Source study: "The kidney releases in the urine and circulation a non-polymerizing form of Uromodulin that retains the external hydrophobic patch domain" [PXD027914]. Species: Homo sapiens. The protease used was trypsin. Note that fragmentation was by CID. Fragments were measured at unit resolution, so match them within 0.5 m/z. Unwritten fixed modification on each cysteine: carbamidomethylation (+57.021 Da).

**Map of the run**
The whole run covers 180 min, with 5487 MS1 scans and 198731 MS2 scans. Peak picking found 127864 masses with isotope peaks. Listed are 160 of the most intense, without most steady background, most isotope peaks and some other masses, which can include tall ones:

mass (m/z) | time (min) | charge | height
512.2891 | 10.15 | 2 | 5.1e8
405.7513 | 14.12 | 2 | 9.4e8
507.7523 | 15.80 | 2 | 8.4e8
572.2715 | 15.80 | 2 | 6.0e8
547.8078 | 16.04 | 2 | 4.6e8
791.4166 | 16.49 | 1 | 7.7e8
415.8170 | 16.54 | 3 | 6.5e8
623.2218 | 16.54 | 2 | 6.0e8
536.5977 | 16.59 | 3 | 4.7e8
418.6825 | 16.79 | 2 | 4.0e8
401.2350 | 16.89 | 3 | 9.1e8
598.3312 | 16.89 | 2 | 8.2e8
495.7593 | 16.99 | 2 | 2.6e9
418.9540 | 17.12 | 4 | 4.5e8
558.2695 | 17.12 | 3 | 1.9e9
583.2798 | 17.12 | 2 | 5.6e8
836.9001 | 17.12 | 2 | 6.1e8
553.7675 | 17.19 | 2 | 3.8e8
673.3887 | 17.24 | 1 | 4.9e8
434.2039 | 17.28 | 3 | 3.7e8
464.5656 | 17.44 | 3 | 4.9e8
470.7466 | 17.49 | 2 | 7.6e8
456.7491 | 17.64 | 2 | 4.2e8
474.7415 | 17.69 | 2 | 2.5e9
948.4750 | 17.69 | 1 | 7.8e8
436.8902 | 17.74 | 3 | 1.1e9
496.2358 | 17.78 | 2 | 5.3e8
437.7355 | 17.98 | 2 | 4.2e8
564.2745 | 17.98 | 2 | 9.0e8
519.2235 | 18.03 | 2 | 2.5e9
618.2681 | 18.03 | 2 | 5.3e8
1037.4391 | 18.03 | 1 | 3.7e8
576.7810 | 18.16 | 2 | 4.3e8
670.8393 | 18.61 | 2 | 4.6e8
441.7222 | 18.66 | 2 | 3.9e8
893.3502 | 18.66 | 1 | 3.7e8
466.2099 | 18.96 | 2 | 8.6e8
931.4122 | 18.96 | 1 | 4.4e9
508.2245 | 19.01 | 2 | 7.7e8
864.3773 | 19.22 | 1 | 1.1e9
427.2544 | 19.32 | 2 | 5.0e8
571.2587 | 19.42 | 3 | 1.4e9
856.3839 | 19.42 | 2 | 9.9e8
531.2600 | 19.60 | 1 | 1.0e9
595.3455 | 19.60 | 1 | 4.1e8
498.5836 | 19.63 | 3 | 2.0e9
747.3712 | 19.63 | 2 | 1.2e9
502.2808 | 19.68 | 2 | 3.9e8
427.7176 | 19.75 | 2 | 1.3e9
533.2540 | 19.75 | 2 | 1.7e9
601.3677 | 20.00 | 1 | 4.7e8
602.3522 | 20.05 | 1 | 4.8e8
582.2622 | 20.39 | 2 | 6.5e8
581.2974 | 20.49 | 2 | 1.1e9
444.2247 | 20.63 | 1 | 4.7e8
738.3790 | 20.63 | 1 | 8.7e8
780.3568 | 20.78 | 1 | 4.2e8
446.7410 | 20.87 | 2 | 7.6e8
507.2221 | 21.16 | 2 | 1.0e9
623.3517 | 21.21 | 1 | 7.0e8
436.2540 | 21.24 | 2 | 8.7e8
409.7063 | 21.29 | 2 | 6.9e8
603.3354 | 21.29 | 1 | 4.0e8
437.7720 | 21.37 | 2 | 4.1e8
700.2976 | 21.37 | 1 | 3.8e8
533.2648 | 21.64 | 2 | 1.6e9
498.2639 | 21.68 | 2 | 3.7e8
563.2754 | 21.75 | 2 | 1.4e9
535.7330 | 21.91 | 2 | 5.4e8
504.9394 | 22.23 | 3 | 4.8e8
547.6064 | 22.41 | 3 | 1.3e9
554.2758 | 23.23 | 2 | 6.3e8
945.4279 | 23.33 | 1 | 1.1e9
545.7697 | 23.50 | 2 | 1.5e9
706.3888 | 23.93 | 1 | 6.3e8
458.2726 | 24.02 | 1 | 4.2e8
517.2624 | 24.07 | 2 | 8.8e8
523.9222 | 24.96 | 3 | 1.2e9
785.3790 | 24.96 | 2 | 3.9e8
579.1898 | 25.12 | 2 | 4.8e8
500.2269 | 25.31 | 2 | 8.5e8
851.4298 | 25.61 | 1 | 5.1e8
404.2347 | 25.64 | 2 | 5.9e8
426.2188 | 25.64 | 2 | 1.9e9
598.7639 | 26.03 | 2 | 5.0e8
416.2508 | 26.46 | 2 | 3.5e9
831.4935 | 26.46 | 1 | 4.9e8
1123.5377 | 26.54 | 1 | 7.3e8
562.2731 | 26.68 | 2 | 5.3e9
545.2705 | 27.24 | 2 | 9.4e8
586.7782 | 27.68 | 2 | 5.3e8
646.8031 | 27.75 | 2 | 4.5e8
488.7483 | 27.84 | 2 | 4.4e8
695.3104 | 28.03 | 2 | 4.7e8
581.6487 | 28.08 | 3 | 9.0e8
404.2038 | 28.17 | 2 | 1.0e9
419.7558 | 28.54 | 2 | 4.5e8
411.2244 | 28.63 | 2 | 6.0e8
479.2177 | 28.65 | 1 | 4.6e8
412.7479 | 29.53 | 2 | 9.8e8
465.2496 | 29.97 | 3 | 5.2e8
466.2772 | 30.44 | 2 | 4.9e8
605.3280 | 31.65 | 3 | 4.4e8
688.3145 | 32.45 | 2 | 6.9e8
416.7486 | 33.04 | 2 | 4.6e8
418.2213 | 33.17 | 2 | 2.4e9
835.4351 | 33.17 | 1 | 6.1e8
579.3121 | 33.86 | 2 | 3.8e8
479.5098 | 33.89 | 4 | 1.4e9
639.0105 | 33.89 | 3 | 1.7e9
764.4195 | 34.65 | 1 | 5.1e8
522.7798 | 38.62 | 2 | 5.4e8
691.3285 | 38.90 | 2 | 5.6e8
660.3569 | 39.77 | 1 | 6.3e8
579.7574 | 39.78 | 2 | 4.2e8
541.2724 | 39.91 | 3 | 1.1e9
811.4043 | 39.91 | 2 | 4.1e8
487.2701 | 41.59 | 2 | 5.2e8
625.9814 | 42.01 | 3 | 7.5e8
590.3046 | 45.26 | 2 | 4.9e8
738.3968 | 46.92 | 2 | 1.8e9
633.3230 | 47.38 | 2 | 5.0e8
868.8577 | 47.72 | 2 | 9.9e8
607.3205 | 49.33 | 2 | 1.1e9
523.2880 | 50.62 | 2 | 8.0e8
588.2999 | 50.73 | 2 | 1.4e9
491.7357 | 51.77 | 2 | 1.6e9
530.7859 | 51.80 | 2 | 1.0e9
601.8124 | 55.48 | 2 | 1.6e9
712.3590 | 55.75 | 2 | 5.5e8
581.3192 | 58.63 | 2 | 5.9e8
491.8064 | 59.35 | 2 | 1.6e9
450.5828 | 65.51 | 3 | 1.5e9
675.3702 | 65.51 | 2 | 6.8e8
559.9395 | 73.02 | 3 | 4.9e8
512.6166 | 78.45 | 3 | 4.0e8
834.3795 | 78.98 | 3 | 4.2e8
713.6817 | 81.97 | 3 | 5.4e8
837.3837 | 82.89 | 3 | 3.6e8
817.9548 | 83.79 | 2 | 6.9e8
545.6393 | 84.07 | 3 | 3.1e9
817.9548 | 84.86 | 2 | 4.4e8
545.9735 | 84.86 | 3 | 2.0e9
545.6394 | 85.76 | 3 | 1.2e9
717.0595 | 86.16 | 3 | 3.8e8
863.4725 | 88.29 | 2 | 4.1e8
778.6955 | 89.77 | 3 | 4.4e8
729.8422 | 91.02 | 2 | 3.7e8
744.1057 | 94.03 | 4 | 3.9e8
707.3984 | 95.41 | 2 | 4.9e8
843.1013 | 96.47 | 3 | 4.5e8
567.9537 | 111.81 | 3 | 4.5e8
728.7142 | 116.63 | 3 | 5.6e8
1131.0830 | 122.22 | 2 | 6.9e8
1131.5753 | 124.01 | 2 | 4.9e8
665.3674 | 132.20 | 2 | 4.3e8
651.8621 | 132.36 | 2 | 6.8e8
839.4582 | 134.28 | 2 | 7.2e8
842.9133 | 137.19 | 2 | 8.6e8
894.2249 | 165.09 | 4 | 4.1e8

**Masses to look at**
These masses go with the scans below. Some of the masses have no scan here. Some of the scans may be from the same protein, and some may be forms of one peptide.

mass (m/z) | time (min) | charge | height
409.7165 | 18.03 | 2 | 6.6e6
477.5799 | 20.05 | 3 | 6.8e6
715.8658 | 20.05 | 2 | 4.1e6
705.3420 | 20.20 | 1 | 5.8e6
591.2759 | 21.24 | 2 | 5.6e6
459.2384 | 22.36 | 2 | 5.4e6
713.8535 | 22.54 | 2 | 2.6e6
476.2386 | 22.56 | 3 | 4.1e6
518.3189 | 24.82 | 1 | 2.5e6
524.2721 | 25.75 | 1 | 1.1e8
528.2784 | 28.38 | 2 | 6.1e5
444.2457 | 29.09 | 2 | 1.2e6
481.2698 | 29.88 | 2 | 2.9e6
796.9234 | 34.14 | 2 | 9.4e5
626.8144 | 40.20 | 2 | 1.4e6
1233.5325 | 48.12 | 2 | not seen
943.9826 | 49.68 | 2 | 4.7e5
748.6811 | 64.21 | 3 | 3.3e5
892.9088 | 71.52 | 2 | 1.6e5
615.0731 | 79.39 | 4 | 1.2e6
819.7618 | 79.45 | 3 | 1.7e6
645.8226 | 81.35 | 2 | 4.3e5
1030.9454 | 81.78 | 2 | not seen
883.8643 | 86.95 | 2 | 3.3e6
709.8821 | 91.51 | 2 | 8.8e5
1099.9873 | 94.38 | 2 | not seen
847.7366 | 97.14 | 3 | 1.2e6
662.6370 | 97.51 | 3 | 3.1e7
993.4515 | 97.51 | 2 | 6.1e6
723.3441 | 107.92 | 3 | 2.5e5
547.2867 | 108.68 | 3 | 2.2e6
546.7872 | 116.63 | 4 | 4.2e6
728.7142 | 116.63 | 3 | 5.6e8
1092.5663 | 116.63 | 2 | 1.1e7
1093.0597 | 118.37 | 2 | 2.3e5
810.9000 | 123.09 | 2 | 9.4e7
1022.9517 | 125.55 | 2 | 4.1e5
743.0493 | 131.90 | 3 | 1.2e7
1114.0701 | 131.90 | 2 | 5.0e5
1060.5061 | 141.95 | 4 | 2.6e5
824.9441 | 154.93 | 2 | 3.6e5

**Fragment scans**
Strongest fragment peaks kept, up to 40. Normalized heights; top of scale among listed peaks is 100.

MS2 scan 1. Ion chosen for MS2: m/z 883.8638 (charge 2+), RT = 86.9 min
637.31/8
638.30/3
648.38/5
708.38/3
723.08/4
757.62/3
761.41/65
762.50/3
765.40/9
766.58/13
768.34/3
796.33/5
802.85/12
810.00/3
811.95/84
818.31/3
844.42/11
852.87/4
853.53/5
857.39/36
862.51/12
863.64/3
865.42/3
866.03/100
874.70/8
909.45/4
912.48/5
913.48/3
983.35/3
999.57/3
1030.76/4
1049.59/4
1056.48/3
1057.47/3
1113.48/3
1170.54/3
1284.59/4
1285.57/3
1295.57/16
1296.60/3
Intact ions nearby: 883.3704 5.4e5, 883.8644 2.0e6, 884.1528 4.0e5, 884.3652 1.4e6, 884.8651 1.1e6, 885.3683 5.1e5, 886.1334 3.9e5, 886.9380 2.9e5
Peak annotations: no ion series assigned
Possible peptides: not identified

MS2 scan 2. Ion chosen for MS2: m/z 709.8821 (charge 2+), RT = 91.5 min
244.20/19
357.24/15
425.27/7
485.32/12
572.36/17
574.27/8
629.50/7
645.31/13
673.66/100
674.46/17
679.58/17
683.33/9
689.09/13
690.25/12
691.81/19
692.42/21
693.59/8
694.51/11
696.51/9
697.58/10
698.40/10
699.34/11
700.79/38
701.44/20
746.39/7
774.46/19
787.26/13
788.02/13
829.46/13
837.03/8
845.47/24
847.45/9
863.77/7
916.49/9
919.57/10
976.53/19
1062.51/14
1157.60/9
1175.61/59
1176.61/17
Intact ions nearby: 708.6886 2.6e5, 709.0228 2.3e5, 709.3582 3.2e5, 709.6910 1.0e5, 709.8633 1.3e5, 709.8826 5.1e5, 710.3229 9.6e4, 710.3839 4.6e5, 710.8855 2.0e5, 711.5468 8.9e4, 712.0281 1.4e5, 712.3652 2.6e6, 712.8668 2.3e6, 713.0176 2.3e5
Peak annotations: y2 244.20, y3 357.24, y4 485.32, y5 572.36, y7 774.46, y8 845.47, y9 976.53, b5 574.27, b6 645.31, b7 746.39, b8 847.45, b10 1062.51, b11 1175.61, b4-H2O 425.27, b8-H2O 829.46, b9-H2O 916.49, b11-H2O 1157.60, prec-H2O^2 700.79, b11 isotope 1176.61
Possible peptides:
  N[Deamidated]LTLMATTSQLPK: high

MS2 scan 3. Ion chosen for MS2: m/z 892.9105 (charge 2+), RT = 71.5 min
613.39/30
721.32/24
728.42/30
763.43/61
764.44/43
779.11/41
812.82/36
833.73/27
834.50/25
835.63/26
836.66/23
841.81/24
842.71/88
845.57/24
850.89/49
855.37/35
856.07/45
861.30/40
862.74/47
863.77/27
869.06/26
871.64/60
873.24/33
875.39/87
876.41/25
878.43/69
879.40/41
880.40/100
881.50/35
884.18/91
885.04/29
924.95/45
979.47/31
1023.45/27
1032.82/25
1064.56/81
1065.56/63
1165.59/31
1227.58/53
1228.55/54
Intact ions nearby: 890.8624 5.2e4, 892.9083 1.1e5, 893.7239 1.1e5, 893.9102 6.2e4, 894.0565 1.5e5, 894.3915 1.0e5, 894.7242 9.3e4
Peak annotations: y7 763.43, y8 878.43, y9 1064.56, y10 1227.58, y14^2 779.11, b7 721.32, prec-H2O^2 884.18, y8 isotope 879.40, y9 isotope 1065.56
Possible peptides:
  LDSGGQYWDGTTDITR: fairly high

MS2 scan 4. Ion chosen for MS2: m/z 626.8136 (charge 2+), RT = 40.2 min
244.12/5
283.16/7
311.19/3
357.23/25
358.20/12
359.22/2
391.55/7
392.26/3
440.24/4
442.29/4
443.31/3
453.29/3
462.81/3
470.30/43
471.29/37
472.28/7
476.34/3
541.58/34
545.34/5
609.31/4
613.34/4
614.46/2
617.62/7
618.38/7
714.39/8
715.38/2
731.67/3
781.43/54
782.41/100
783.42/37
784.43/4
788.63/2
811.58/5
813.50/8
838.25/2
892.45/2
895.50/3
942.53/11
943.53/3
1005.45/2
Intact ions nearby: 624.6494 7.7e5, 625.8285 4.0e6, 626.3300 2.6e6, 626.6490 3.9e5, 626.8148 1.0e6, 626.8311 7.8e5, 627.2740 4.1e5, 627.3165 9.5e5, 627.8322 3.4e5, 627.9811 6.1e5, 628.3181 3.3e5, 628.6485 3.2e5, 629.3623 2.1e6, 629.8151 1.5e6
Peak annotations: y4 476.34, y5 613.34, y6 714.39, y7 813.50, y8 942.53, b2 311.19, b3 440.24, b7 892.45, b8 1005.45, a2 283.16, y6 isotope 715.38, y8 isotope 943.53
Possible peptides:
  YFEVTHDITK: high

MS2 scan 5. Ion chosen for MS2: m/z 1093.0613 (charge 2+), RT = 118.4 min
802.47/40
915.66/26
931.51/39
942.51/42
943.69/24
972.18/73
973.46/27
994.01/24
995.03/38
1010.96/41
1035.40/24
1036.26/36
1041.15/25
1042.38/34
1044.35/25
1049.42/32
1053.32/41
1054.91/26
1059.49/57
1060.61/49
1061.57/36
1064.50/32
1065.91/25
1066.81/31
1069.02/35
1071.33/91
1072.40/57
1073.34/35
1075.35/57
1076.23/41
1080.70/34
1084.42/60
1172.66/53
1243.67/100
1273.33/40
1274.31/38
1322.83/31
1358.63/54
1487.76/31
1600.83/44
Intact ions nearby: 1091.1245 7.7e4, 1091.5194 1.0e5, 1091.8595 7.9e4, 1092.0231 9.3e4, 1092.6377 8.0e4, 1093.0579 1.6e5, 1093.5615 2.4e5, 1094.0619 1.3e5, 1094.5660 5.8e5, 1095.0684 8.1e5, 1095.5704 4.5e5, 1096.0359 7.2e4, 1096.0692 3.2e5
Peak annotations: y7 802.47, y8 931.51, y9 1059.49, y10 1172.66, y11 1243.67, y12 1358.63, y13 1487.76, y14 1600.83, y16^2 915.66, y17^2 972.18, y18^2 1036.26, b8 942.51, prec-H2O^2 1084.42, b8 isotope 943.69, y9 isotope 1060.61
Possible peptides:
  NKLNDLEDALQQ[Deamidated]AKEDLAR: fairly high
  NKLNDLEDALQ[Deamidated]QAKEDLAR: very low
Same sequence; the site is what is uncertain.

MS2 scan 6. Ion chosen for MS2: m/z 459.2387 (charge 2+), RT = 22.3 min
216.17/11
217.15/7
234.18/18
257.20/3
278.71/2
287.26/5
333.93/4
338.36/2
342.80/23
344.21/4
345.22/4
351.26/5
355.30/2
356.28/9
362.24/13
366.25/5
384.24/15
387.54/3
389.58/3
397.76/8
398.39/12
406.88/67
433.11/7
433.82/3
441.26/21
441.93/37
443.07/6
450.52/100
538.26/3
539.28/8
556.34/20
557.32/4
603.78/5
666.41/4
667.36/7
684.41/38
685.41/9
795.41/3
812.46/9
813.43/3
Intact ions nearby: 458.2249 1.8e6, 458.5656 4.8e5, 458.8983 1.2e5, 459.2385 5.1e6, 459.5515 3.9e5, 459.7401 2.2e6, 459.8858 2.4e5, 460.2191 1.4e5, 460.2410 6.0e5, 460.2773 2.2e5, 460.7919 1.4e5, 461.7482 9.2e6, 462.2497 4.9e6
Peak annotations: y2 234.18, y3 362.24, b5 556.34, b6 684.41, b7 812.46, y2-H2O 216.17, y3-H2O 344.21, y3-NH3 345.22, b5-H2O 538.26, b5-NH3 539.28, b6-H2O 666.41, b6-NH3 667.36, b7-NH3 795.41, prec-H2O^2 450.52, b5 isotope 557.32, b6 isotope 685.41, b7 isotope 813.43
Possible peptides:
  QISNLQQS: high

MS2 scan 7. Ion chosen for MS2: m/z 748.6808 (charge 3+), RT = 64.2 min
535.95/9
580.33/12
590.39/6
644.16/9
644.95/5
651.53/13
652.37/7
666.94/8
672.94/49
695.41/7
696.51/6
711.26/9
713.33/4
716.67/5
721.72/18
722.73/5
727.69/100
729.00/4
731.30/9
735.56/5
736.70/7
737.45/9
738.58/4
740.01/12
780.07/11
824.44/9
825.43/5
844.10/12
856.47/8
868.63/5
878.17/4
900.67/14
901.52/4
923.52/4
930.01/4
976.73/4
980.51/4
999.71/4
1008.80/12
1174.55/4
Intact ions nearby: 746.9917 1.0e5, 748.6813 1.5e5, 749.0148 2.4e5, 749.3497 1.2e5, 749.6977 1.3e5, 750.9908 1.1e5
Peak annotations: y4 580.33, y5 695.41, y6 824.44, y7 923.52, y8^2 535.95, y12^2 780.07, y13^2 844.10, y14^2 900.67, y16^2 1008.80, y16^3 672.94, b10 1174.55, b12^2 or y17^3 711.26, y6 isotope 825.43
Possible peptides:
  LDSELKNMQDM[Oxidation]VEDYRNK: medium
  LDSELKNM[Oxidation]QDMVEDYRNK: very low
Same sequence; the site is what is uncertain.

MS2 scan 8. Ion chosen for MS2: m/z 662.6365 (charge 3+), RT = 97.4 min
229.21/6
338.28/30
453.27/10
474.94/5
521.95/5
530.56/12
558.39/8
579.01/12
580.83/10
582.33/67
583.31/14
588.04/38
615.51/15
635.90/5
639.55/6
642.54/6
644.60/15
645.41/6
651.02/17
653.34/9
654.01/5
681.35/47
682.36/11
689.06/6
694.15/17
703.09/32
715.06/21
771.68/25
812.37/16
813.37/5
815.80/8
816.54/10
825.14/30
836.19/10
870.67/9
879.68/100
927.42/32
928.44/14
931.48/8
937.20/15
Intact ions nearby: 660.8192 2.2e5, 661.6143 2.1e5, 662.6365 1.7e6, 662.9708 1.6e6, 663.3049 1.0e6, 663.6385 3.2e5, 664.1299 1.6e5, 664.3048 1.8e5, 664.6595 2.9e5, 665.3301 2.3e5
Peak annotations: y2 338.28, y3 453.27, y4 582.33, y5 681.35, y6 812.37, y7 927.42, y10^2 651.02, y11^2 715.06, y12^2 771.68, y13^2 836.19, y14^2 879.68, y15^2 937.20, b2 229.21, b5 558.39, b8 931.48, b9^2 530.56, b10^2 588.04, b11^2 653.34, b12^2 703.09, b14^2 825.14, y14-H2O^2 870.67, b10-H2O^2 579.01, b14-H2O^2 815.80, y4 isotope 583.31, y5 isotope 682.36, y6 isotope 813.37, y7 isotope 928.44
Possible peptides:
  LDSELKNMQDMVEDYR: high

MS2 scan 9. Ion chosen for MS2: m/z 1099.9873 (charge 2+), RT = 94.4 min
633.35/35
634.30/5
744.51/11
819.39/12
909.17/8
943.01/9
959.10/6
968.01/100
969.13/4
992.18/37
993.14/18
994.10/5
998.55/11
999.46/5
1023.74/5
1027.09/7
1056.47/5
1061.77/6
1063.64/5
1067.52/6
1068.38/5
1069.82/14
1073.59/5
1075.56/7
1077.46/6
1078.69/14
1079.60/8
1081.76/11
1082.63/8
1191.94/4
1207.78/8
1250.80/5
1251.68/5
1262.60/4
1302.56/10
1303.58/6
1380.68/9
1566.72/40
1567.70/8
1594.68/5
Peak annotations: y6 633.35, y7 819.39, y9 1077.46, y13 1594.68, y16^2 968.01, b10 1251.68, b11 1380.68, b12 1566.72, b16^2 998.55, b17^2 1027.09, y16-H2O^2 959.10, y6 isotope 634.30, b12 isotope 1567.70
Possible peptides:
  TYPKDPYQEEEWPQGFGQ: high

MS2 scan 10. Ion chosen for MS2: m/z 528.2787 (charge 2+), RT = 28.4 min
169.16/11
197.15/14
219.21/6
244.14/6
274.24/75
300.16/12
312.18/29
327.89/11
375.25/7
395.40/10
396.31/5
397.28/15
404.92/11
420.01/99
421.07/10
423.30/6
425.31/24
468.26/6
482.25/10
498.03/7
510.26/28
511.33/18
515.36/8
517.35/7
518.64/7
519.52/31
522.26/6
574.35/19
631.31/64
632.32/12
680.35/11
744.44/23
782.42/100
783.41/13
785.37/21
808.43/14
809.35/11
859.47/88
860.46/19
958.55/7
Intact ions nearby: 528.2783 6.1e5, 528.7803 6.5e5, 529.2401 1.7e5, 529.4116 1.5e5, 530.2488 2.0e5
Peak annotations: y2 274.24, y4 517.35, y5 574.35, y6 631.31, y7 744.44, y8 859.47, y9 958.55, b2 197.15, b3 312.18, b4 425.31, b5 482.25, b8 782.42, b6-NH3 522.26, a2 169.16, a4 397.28, prec-H2O^2 519.52, y6 isotope 632.32, b8 isotope 783.41, y8 isotope 860.46
Possible peptides:
  PVDLGGQDVR: high

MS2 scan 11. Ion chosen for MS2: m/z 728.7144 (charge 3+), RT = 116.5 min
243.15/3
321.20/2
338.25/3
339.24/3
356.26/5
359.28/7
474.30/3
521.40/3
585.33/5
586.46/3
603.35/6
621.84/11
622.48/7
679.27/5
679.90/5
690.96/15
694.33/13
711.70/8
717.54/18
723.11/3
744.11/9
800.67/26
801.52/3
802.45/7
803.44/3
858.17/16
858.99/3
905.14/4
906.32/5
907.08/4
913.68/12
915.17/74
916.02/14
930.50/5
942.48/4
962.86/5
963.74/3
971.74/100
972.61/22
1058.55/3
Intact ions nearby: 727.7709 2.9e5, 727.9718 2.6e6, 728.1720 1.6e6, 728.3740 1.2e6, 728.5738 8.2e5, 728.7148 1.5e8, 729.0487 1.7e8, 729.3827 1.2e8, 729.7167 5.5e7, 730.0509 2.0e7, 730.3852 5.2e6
Relative to scan 5, this peptide measures about 0.99 Da lighter. The peaks in common include that scan's b8, y7, y16^2 and y17^2.
Peak annotations: y3 359.28, y4 474.30, y5 603.35, y7 802.45, y8 930.50, y9 1058.55, y11^2 621.84, y13^2 744.11, y14^2 800.67, y15^2 858.17, y16^2 915.17, y17^2 971.74, y18^3 690.96, b2 243.15, b3 356.26, b8 942.48, b16^2 913.68, b3-H2O 338.25, b3-NH3 339.24, y7 isotope 803.44
Possible peptides:
  NKLNDLEDALQQAKEDLAR: high

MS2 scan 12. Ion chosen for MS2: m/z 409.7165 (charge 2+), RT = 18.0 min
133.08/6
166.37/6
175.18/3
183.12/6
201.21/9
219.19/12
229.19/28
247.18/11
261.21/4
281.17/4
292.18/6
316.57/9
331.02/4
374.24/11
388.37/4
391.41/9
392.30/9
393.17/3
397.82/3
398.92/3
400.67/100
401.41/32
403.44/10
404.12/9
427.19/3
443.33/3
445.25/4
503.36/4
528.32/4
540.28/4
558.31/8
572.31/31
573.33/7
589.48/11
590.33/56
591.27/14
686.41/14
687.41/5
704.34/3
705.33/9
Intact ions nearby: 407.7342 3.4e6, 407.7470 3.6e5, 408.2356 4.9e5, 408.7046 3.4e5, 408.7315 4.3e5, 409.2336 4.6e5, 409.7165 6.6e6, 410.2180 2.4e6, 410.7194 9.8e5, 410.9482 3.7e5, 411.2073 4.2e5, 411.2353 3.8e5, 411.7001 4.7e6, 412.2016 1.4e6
Peak annotations: y1 133.08, y2 261.21, y3 374.24, y4 503.36, y5 590.33, y6 705.33, b2 229.19, b4 445.25, b5 558.31, b6 686.41, b4-H2O 427.19, b5-H2O 540.28, a2 201.21, prec-H2O^2 400.67, y5 isotope 591.27
Possible peptides:
  LDSELKN: high

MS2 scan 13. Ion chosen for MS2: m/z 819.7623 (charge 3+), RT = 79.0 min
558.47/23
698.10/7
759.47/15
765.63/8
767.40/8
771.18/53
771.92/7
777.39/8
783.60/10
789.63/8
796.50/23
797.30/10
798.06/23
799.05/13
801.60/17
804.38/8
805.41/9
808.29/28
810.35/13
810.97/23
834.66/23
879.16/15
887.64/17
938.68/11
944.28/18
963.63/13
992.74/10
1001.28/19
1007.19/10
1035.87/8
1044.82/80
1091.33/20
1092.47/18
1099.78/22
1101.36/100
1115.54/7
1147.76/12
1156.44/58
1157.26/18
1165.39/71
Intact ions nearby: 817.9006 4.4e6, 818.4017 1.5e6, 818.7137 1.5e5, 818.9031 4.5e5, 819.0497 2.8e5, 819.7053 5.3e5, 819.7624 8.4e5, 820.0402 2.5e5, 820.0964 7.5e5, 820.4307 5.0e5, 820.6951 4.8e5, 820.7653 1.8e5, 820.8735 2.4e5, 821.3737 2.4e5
Peak annotations: y10 1115.54, y10^2 558.47, y14^2 759.47, y16^2 887.64, y17^2 944.28, y18^2 1001.28, y19^2 1044.82, y20^2 1101.36, y21^2 1165.39, y21^3 777.39, b14^2 771.92, b18^2 1007.19, b20^2 1099.78, b21^2 1156.44
Possible peptides:
  KQISNLQQSISDAEQRGENALK: high

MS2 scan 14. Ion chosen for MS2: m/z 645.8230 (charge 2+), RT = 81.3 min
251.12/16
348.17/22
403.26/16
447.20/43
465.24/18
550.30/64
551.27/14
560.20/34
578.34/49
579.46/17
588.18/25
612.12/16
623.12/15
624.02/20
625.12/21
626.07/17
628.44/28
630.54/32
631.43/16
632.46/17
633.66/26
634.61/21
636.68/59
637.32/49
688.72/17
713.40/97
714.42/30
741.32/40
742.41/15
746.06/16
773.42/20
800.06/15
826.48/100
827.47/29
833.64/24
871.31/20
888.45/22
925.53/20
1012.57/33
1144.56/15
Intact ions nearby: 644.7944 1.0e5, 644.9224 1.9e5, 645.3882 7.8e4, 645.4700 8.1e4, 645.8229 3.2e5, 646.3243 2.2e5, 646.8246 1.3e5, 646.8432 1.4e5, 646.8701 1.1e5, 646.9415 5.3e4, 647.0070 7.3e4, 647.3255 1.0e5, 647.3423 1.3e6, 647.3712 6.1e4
Peak annotations: y3 403.26, y4 550.30, y5 713.40, y6 826.48, y7 925.53, y8 1012.57, b4 465.24, b5 578.34, b6 741.32, b7 888.45, b9 1144.56, b3-H2O 348.17, b4-H2O 447.20, b5-H2O 560.20, a2 251.12, prec-H2O^2 636.68, y4 isotope 551.27, b5 isotope 579.46, y5 isotope 714.42, b6 isotope 742.41, y6 isotope 827.47
Possible peptides:
  N[Deamidated]YSVLYFQQK: high

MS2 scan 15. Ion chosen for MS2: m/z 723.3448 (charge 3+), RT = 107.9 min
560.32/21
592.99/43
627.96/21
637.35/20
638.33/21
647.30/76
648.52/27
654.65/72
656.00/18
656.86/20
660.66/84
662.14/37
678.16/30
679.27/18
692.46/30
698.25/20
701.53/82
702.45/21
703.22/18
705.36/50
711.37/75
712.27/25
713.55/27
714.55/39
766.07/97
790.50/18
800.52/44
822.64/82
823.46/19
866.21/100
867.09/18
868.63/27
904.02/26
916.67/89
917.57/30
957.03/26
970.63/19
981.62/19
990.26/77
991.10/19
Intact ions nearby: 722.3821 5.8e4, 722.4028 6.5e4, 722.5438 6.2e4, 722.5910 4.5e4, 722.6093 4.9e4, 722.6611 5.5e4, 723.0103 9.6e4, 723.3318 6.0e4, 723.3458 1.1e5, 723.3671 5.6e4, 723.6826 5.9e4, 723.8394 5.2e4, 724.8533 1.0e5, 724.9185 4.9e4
Peak annotations: y6 678.16, y12^2 701.53, y13^2 766.07, y14^2 822.64, y15^2 866.21, y16^2 916.67, y17^2 990.26, y17^3 660.66, b6 637.35
Possible peptides:
  GMFTSIEPGYYKDGEFGIR with an M+1 precursor: medium

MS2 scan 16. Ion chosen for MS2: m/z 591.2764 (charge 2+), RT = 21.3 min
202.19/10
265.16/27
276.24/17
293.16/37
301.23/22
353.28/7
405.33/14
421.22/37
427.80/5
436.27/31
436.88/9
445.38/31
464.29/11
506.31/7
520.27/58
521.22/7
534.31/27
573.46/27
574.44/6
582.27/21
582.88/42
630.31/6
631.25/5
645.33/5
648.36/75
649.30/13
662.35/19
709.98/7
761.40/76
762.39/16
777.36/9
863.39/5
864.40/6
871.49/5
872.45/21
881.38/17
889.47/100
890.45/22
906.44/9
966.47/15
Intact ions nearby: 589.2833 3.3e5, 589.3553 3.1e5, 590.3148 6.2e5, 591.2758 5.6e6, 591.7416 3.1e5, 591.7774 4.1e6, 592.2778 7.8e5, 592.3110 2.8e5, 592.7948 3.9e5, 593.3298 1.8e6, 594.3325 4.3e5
Peak annotations: y2 276.24, y3 405.33, y4 520.27, y5 648.36, y6 761.40, y7 889.47, y7^2 445.38, b2 293.16, b3 421.22, b4 534.31, b5 662.35, b6 777.36, b7 906.44, y5-H2O 630.31, y7-H2O 871.49, y7-NH3 872.45, y7-H2O^2 436.27, b5-NH3 645.33, a2 265.16, a4 506.31, prec-H2O^2 582.27, y4 isotope 521.22, y5 isotope 649.30, y6 isotope 762.39, y7 isotope 890.45
Possible peptides:
  YEQLQN[Deamidated]ETR: high

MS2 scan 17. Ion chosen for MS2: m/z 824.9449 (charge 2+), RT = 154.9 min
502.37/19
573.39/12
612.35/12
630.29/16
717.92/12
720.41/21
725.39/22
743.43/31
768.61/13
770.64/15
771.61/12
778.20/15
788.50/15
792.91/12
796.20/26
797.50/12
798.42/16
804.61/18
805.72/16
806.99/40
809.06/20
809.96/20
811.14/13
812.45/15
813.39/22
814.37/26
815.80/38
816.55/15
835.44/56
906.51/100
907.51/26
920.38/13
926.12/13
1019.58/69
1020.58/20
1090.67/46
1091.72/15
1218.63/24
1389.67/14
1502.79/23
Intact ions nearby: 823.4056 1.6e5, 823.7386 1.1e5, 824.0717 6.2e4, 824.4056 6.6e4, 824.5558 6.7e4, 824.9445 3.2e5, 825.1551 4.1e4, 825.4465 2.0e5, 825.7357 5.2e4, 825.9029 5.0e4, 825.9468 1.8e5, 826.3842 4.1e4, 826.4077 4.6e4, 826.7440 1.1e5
Peak annotations: y4 502.37, y5 573.39, y6 720.41, y7 835.44, y8 906.51, y9 1019.58, y10 1090.67, y11 1218.63, y13^2 717.92, y14^2 768.61, b6 630.29, b7 743.43, b8 814.37, b13 1389.67, b14 1502.79, b6-H2O 612.35, b7-H2O 725.39, b8-NH3 797.50, prec-H2O^2 815.80, y8 isotope 907.51, y9 isotope 1020.58, y10 isotope 1091.72
Possible peptides:
  LTSEQALADFAELIK: high

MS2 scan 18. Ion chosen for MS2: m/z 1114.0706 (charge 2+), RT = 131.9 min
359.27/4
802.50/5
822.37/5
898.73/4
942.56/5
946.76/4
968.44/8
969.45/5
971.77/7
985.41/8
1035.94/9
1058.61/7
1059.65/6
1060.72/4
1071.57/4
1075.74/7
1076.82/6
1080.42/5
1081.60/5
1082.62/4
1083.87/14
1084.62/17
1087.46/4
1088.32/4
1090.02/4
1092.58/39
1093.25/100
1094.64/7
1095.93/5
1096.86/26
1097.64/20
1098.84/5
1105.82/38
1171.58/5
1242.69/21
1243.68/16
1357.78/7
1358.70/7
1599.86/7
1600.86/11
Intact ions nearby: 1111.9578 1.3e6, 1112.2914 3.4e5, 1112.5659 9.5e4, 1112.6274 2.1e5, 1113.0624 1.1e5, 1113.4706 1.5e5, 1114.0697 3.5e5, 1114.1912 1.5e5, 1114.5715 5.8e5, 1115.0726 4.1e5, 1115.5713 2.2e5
Compared with scan 11, this peptide measures about 43.01 Da heavier. Recurring here: that scan's y3, y7, y9 and y17^2. Moved by the same mass: scan 11's b8 to 985.41.
Peak annotations: y3 359.27, y7 802.50, y9 1058.61, y10 1171.58, y11 1242.69, y12 1357.78, y14 1599.86, y17^2 971.77, y18^2 1035.94, b8 985.41, b8-NH3 968.44, b8-NH3 isotope 969.45, y9 isotope 1059.65, y11 isotope 1243.68, y12 isotope 1358.70
Possible peptides:
  [Carbamyl]-NKLNDLEDALQQAKEDLAR: fairly high

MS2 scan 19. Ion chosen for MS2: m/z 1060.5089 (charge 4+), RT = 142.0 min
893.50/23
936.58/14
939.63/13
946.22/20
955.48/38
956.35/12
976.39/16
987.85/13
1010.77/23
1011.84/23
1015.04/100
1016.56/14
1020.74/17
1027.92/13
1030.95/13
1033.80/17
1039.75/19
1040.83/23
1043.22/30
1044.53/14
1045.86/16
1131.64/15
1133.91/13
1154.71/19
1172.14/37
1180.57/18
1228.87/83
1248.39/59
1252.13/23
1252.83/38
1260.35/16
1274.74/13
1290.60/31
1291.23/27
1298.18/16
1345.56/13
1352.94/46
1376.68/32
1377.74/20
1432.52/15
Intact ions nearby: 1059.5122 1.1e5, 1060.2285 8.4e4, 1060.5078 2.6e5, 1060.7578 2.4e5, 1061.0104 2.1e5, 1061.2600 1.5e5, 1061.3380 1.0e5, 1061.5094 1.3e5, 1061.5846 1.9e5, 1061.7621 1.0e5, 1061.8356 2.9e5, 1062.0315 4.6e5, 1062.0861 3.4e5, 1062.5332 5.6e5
Peak annotations: y9 976.39, y11 1180.57, y13 1376.68, y22^2 1260.35, y24^2 1345.56, y36^3 1290.60, b24^2 1274.74, b26^2 1432.52, b26^3 955.48, b10-NH3 or y18^2 1044.53, y13 isotope 1377.74
Possible peptides:
  ALWDAGLNYGHGTGHGIGNFLCVHEWPVGFQSNNIAMAK: fairly high

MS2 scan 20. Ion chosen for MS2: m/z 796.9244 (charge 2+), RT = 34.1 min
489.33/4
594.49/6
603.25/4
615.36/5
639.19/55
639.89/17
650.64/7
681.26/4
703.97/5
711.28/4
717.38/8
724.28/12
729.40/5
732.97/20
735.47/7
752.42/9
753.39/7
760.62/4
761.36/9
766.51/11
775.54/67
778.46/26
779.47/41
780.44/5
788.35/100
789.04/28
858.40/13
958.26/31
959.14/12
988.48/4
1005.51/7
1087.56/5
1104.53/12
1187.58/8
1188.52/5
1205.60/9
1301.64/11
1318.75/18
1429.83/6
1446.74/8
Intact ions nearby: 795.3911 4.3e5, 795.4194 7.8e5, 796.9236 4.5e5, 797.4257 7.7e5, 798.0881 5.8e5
Peak annotations: y4 489.33, y6 735.47, b5 615.36, b6 729.40, b7 858.40, b8 1005.51, b9 1104.53, b10 1205.60, b11 1318.75, b12 1446.74, y6-H2O 717.38, b6-H2O 711.28, b8-NH3 988.48, b9-NH3 1087.56, b10-H2O 1187.58, b11-NH3 1301.64, b12-NH3 1429.83, prec-H2O^2 788.35
Possible peptides:
  [Carbamyl]-RTNAENEFVTIKK: low

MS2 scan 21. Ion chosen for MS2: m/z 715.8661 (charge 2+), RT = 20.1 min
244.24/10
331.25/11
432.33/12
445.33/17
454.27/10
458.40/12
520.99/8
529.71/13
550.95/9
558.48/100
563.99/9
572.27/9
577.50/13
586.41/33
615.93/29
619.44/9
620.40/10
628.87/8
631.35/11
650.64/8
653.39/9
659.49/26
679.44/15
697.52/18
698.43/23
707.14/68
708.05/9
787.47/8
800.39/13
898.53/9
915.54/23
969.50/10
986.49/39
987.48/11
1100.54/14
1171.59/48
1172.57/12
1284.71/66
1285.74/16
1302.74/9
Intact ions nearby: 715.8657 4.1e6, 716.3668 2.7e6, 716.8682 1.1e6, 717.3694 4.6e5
Peak annotations: y3 331.25, y4 445.33, y6 631.35, y7 787.47, y8 915.54, y8^2 458.40, y10^2 558.48, y11^2 615.93, y12^2 659.49, b7 800.39, b9 986.49, b10 1100.54, b10^2 550.95, b11 1171.59, b11^2 586.41, b12 1284.71, y8-NH3 898.53, b9-NH3 969.50, prec-H2O^2 707.14, b9 isotope 987.48, b11 isotope 1172.57, b12 isotope 1285.74
Possible peptides:
  ISDAEQRGENALK: high

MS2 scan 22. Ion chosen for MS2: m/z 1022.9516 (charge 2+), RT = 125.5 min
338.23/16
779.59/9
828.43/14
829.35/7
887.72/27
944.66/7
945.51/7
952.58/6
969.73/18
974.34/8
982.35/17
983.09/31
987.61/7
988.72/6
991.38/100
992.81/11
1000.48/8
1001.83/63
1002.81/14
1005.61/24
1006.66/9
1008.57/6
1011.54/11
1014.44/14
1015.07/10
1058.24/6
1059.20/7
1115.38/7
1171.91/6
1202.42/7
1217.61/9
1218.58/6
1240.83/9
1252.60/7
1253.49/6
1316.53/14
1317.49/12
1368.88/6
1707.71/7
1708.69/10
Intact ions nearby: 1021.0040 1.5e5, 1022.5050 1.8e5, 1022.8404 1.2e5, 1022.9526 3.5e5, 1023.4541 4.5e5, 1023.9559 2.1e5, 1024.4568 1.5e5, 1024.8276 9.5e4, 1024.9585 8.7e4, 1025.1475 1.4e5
Peak annotations: y2 338.23, y6 828.43, y9 1202.42, y10 1316.53, y12^2 779.59, y14^2 887.72, b8 974.34, b10 1217.61, b14 1707.71, y6 isotope 829.35, b10 isotope 1218.58, y10 isotope 1317.49
Possible peptides:
  [Carbamyl]-LDSELKNMQDM[Oxidation]VEDYR: fairly high

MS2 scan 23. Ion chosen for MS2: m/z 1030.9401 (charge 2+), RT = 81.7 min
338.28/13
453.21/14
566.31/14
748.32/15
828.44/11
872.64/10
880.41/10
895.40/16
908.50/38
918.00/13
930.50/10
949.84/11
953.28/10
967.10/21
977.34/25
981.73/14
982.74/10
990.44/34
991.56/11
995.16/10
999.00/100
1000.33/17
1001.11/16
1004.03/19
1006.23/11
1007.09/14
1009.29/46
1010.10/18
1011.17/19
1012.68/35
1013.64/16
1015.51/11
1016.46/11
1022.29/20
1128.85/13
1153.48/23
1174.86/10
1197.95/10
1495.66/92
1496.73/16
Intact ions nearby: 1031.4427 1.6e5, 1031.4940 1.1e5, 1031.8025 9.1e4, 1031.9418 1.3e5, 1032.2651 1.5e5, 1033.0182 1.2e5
Peak annotations: y8 908.50, y13 1495.66, y13^2 748.32, b3 453.21, b4 566.31, b9 1153.48, y13 isotope 1496.73
Possible peptides:
  YCEIPACQMPGNLGCYK: fairly high

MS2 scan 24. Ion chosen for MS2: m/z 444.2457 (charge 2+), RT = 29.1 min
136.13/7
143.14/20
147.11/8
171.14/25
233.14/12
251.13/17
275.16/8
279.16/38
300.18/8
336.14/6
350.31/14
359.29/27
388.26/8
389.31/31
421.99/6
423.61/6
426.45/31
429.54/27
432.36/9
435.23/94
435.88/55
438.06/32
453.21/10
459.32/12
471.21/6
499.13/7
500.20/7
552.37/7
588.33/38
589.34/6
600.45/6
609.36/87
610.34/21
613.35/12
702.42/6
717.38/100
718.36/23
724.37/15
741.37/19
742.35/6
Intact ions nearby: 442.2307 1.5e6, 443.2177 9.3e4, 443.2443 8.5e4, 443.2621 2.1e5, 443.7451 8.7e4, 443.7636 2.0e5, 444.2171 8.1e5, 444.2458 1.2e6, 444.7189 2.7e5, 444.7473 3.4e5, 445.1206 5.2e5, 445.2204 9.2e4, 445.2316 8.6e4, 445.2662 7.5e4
Peak annotations: y1 147.11, y2 275.16, y3 388.26, y4 459.32, y5 588.33, y6 717.38, y6^2 359.29, b2 171.14, b3 300.18, b5 500.20, b6 613.35, b7 741.37, y6-H2O^2 350.31, b7-NH3 724.37, a2 143.14, prec-H2O^2 435.23, y5 isotope 589.34, y6 isotope 718.36, b7 isotope 742.35
Possible peptides:
  GLEEALQK: high

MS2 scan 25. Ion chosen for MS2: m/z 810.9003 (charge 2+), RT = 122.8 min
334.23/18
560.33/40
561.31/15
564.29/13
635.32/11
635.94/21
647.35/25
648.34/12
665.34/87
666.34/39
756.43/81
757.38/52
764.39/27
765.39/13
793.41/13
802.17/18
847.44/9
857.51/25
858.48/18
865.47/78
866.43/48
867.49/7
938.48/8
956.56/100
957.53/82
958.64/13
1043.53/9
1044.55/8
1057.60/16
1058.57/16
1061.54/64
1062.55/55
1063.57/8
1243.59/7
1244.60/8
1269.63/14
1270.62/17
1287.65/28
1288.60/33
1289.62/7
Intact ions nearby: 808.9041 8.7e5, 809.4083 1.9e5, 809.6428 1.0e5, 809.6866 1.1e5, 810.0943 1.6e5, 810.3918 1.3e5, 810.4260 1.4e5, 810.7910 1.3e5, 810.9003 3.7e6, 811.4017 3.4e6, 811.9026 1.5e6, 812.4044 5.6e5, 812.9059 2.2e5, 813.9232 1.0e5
Peak annotations: y5 564.29, y6 665.34, y7 764.39, y8 865.47, y10 1061.54, y12 1287.65, b3 334.23, b5 560.33, b7 756.43, b8 857.51, b9 956.56, b10 1057.60, b11 1243.59, y6-H2O 647.35, y8-H2O 847.44, y10-H2O 1043.53, y12-H2O 1269.63, y12-NH3 1270.62, b9-H2O 938.48, prec-H2O^2 802.17, b5 isotope 561.31, y6 isotope 666.34, b7 isotope 757.38, y7 isotope 765.39, b8 isotope 858.48, y8 isotope 866.43
Possible peptides:
  GYLPEPVTVTWNSGT: high

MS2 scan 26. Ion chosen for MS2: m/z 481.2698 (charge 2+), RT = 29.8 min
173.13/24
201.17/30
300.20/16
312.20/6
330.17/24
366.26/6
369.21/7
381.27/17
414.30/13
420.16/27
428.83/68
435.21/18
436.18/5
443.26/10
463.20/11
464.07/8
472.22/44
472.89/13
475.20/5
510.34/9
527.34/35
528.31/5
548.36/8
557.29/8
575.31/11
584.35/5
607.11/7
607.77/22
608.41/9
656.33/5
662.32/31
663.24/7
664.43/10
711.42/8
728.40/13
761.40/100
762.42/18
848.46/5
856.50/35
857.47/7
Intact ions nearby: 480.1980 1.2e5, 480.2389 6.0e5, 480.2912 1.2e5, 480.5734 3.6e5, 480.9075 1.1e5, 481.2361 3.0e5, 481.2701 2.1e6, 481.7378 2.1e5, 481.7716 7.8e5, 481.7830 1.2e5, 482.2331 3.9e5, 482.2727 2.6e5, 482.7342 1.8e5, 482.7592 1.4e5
Peak annotations: y5 435.21, y6 548.36, y7 662.32, y8 761.40, y8^2 381.27, b2 201.17, b3 300.20, b4 414.30, b5 527.34, b6 584.35, b8 728.40, b9 856.50, b5-NH3 510.34, b8-NH3 711.42, a2 173.13, b9^2 or y9-H2O^2 428.83, prec-H2O^2 472.22, y5 isotope 436.18, b5 isotope 528.31, y7 isotope 663.24, y8 isotope 762.42
Possible peptides:
  SLVNLGGSKS: high

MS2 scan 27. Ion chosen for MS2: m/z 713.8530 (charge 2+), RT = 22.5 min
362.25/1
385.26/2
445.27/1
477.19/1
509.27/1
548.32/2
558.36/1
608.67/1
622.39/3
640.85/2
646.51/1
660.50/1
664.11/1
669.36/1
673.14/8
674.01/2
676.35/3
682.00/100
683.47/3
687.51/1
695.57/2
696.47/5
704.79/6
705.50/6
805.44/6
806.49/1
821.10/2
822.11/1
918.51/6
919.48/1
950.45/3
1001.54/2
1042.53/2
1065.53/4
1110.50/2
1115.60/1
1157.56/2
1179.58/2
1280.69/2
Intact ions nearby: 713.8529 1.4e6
Peak annotations: y3 362.25, y4 509.27, y5 622.39, b5 676.35, b6 805.44, b7 918.51, b8 1065.53, b9 1179.58, b10^2 640.85, prec-H2O^2 704.79, b6 isotope 806.49, b7 isotope 919.48
Possible peptides:
  LRDYQELM[Oxidation]NTK: high

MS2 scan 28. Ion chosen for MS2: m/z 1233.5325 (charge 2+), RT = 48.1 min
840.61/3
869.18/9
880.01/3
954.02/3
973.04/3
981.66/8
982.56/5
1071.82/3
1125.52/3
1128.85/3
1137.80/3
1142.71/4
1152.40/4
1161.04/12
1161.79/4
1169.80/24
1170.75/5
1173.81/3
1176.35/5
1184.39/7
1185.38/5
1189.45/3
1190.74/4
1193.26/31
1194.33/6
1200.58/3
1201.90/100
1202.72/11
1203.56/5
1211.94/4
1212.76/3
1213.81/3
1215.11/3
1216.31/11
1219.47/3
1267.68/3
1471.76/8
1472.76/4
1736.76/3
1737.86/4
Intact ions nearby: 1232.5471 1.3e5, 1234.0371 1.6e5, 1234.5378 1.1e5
Peak annotations: y9 1152.40, y11 1471.76, y15^2 981.66, y11 isotope 1472.76
Possible peptides:
  NM[Oxidation]QDM[Oxidation]VEDYRNKYEDEINK: fairly high

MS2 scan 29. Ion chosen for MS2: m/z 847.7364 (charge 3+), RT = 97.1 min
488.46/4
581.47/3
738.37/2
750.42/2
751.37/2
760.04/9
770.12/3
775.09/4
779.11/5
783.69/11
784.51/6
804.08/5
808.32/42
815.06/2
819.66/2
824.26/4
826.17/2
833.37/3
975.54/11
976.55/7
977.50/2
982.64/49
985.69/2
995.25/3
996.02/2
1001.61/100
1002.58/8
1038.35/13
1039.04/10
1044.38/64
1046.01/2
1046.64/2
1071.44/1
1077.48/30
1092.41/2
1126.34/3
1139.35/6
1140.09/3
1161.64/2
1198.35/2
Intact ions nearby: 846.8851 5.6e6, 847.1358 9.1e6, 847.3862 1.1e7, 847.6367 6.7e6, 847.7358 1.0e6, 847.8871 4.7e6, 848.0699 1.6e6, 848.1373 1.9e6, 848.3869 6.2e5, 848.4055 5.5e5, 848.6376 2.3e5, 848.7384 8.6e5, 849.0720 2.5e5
Peak annotations: y9 975.54, y10 1161.64, y10^2 581.47, y19^3 760.04, b12^2 783.69, y20-H2O^3 808.32, y9 isotope 976.55
Possible peptides:
  TYPKDPYQEEEWPQGFGQLTK: fairly high

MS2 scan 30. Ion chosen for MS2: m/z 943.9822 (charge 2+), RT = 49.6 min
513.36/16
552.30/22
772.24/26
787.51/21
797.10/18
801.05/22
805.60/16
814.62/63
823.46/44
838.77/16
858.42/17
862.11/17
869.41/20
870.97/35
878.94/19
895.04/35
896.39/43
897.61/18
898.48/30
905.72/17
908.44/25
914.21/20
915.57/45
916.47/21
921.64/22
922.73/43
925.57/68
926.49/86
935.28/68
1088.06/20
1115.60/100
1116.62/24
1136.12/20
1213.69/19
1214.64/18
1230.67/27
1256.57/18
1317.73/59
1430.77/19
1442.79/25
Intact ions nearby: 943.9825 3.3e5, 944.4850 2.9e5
Against scan 21, the neutral mass is about 456.23 Da heavier. Recurring here: that scan's y7 and y8. Shifted by that mass: scan 21's b7 to 1256.57 (b11 here), b9 to 1442.79 (b13 here).
Peak annotations: y7 787.51, y8 915.57, y10 1115.60, y11 1230.67, y12 1317.73, y13 1430.77, y15^2 823.46, b11 1256.57, b13 1442.79, b16^2 870.97, y8-NH3 898.48, y11-NH3 1213.69, b5-H2O 552.30, b15^2 or y15-H2O^2 814.62, prec-H2O^2 935.28, y8 isotope 916.47, y10 isotope 1116.62, y11-NH3 isotope 1214.64
Possible peptides:
  LQQSISDAEQRGENALK: high

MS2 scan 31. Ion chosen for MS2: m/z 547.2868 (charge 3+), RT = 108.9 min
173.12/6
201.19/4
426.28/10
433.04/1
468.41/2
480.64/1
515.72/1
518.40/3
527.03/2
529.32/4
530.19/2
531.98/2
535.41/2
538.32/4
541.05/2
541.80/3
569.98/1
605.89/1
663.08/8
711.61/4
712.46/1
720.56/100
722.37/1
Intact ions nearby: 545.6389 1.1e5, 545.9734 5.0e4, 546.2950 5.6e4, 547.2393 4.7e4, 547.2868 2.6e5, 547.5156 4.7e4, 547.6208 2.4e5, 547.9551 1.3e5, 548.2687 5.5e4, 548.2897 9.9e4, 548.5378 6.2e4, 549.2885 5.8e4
Peak annotations: y9^2 541.80, y11^2 663.08, y12^2 720.56, y13^3 518.40, b2 201.19, a2 173.12
Possible peptides:
  SLN[Deamidated]NQFASFIDKVR: low
  SLNN[Deamidated]QFASFIDKVR: very low
Same sequence; the site is what is uncertain.

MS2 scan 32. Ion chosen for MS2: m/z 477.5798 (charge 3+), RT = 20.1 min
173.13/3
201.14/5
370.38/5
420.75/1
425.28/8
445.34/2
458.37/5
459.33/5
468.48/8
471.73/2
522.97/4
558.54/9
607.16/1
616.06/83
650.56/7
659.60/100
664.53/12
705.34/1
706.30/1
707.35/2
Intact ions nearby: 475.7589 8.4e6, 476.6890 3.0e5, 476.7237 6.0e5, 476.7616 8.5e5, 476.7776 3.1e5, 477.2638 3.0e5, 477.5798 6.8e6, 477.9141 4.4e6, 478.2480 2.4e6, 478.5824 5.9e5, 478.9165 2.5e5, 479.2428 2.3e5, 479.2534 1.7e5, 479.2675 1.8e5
Same neutral mass as scan 21, in a different charge state and at about the same time. Shared peaks include that scan's y4, y8^2, y10^2, y11^2 and y12^2.
Peak annotations: y4 445.34, y8^2 458.37, y9^2 522.97, y10^2 558.54, y11^2 616.06, y12^2 659.60, b2 201.14, y12-H2O^2 650.56, a2 173.13
Possible peptides:
  ISDAEQRGENALK: high

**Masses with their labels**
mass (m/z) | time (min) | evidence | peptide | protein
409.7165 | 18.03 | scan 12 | LDSELKN | KRT1 (or a close relative), a contaminant
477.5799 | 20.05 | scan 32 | ISDAEQRGENALK | KRT1 (or a close relative), a contaminant
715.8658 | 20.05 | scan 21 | ISDAEQRGENALK | KRT1 (or a close relative), a contaminant
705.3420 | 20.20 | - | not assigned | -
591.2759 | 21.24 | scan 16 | YEQLQN[Deamidated]ETR | ACP2
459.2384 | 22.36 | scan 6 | QISNLQQS | KRT1 (or a close relative), a contaminant
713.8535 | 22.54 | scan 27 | LRDYQELM[Oxidation]NTK | KRT1 (or a close relative), a contaminant
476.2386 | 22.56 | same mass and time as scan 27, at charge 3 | LRDYQELM[Oxidation]NTK | KRT1 (or a close relative), a contaminant
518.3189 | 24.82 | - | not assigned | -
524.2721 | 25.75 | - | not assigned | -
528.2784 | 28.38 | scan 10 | PVDLGGQDVR | XPNPEP2
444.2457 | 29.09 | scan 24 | GLEEALQK | -
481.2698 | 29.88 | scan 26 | SLVNLGGSKS | KRT1 (or a close relative), a contaminant
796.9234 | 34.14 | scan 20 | [Carbamyl]-RTNAENEFVTIKK (only a guess) | KRT1 (or a close relative), a contaminant, if the peptide is right
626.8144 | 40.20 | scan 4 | YFEVTHDITK | CAT
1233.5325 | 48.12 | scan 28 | NM[Oxidation]QDM[Oxidation]VEDYRNKYEDEINK | KRT1 (or a close relative), a contaminant
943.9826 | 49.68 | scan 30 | LQQSISDAEQRGENALK | KRT1 (or a close relative), a contaminant
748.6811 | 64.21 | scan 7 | LDSELKNMQDM[Oxidation]VEDYRNK (site uncertain) | KRT1 (or a close relative), a contaminant
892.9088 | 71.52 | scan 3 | LDSGGQYWDGTTDITR | XPNPEP2
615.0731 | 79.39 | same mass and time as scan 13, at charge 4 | KQISNLQQSISDAEQRGENALK | KRT1 (or a close relative), a contaminant
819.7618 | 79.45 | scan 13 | KQISNLQQSISDAEQRGENALK | KRT1 (or a close relative), a contaminant
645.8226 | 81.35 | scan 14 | N[Deamidated]YSVLYFQQK | PRCP
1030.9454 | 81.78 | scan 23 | YCEIPACQMPGNLGCYK | KREMEN1
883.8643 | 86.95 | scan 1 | not assigned | -
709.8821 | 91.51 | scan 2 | N[Deamidated]LTLMATTSQLPK | ACP2
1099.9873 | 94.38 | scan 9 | TYPKDPYQEEEWPQGFGQ | ACP2
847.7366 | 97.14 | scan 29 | TYPKDPYQEEEWPQGFGQLTK | ACP2
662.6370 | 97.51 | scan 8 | LDSELKNMQDMVEDYR | KRT1 (or a close relative), a contaminant
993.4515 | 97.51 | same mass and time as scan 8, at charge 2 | LDSELKNMQDMVEDYR | KRT1 (or a close relative), a contaminant
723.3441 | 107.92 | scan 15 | GMFTSIEPGYYKDGEFGIR with an M+1 precursor (uncertain) | XPNPEP2, if the peptide is right
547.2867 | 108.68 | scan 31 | SLN[Deamidated]NQFASFIDKVR (site uncertain) | KRT1 (or a close relative), a contaminant
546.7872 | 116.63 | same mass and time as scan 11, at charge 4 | NKLNDLEDALQQAKEDLAR | KRT1 (or a close relative), a contaminant
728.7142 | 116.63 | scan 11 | NKLNDLEDALQQAKEDLAR | KRT1 (or a close relative), a contaminant
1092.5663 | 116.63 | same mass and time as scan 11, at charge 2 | NKLNDLEDALQQAKEDLAR | KRT1 (or a close relative), a contaminant
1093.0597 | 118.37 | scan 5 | NKLNDLEDALQQ[Deamidated]AKEDLAR (site uncertain) | KRT1 (or a close relative), a contaminant
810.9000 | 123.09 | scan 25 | GYLPEPVTVTWNSGT | -
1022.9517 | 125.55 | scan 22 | [Carbamyl]-LDSELKNMQDM[Oxidation]VEDYR | KRT1 (or a close relative), a contaminant
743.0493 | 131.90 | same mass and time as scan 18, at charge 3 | [Carbamyl]-NKLNDLEDALQQAKEDLAR | KRT1 (or a close relative), a contaminant
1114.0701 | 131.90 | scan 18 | [Carbamyl]-NKLNDLEDALQQAKEDLAR | KRT1 (or a close relative), a contaminant
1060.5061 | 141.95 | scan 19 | ALWDAGLNYGHGTGHGIGNFLCVHEWPVGFQSNNIAMAK | XPNPEP2
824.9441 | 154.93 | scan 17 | LTSEQALADFAELIK | PRCP

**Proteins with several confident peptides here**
- Scans 2, 9, 16 and 29: 4 peptides of Lysosomal acid phosphatase (ACP2, P11117). These scans cover residues 50-70, 162-170 and 267-279 of its 423 residues.
- Scans 3, 10 and 19: 3 peptides of Xaa-Pro aminopeptidase 2 (XPNPEP2, O43895). These scans cover residues 25-34, 449-464 and 510-548 of its 674 residues. Scan 15 may belong here too.
- Scans 5, 6, 7, 8, 11, 12, 13, 18, 21, 22, 26, 27, 28, 30, 31 and 32: 12 peptides of Keratin, type II cytoskeletal 1 (KRT1, P04264), a common contaminant. These scans cover residues 66-75, 186-199, 252-276, 417-438, 442-460 and 462-472 of its 644 residues. 1 of the peptides could also come from a close relative. Scan 20 may belong here too.
- Scans 14 and 17: 2 peptides of Lysosomal Pro-X carboxypeptidase (PRCP, P42785). These scans cover residues 47-56 and 145-159 of its 496 residues.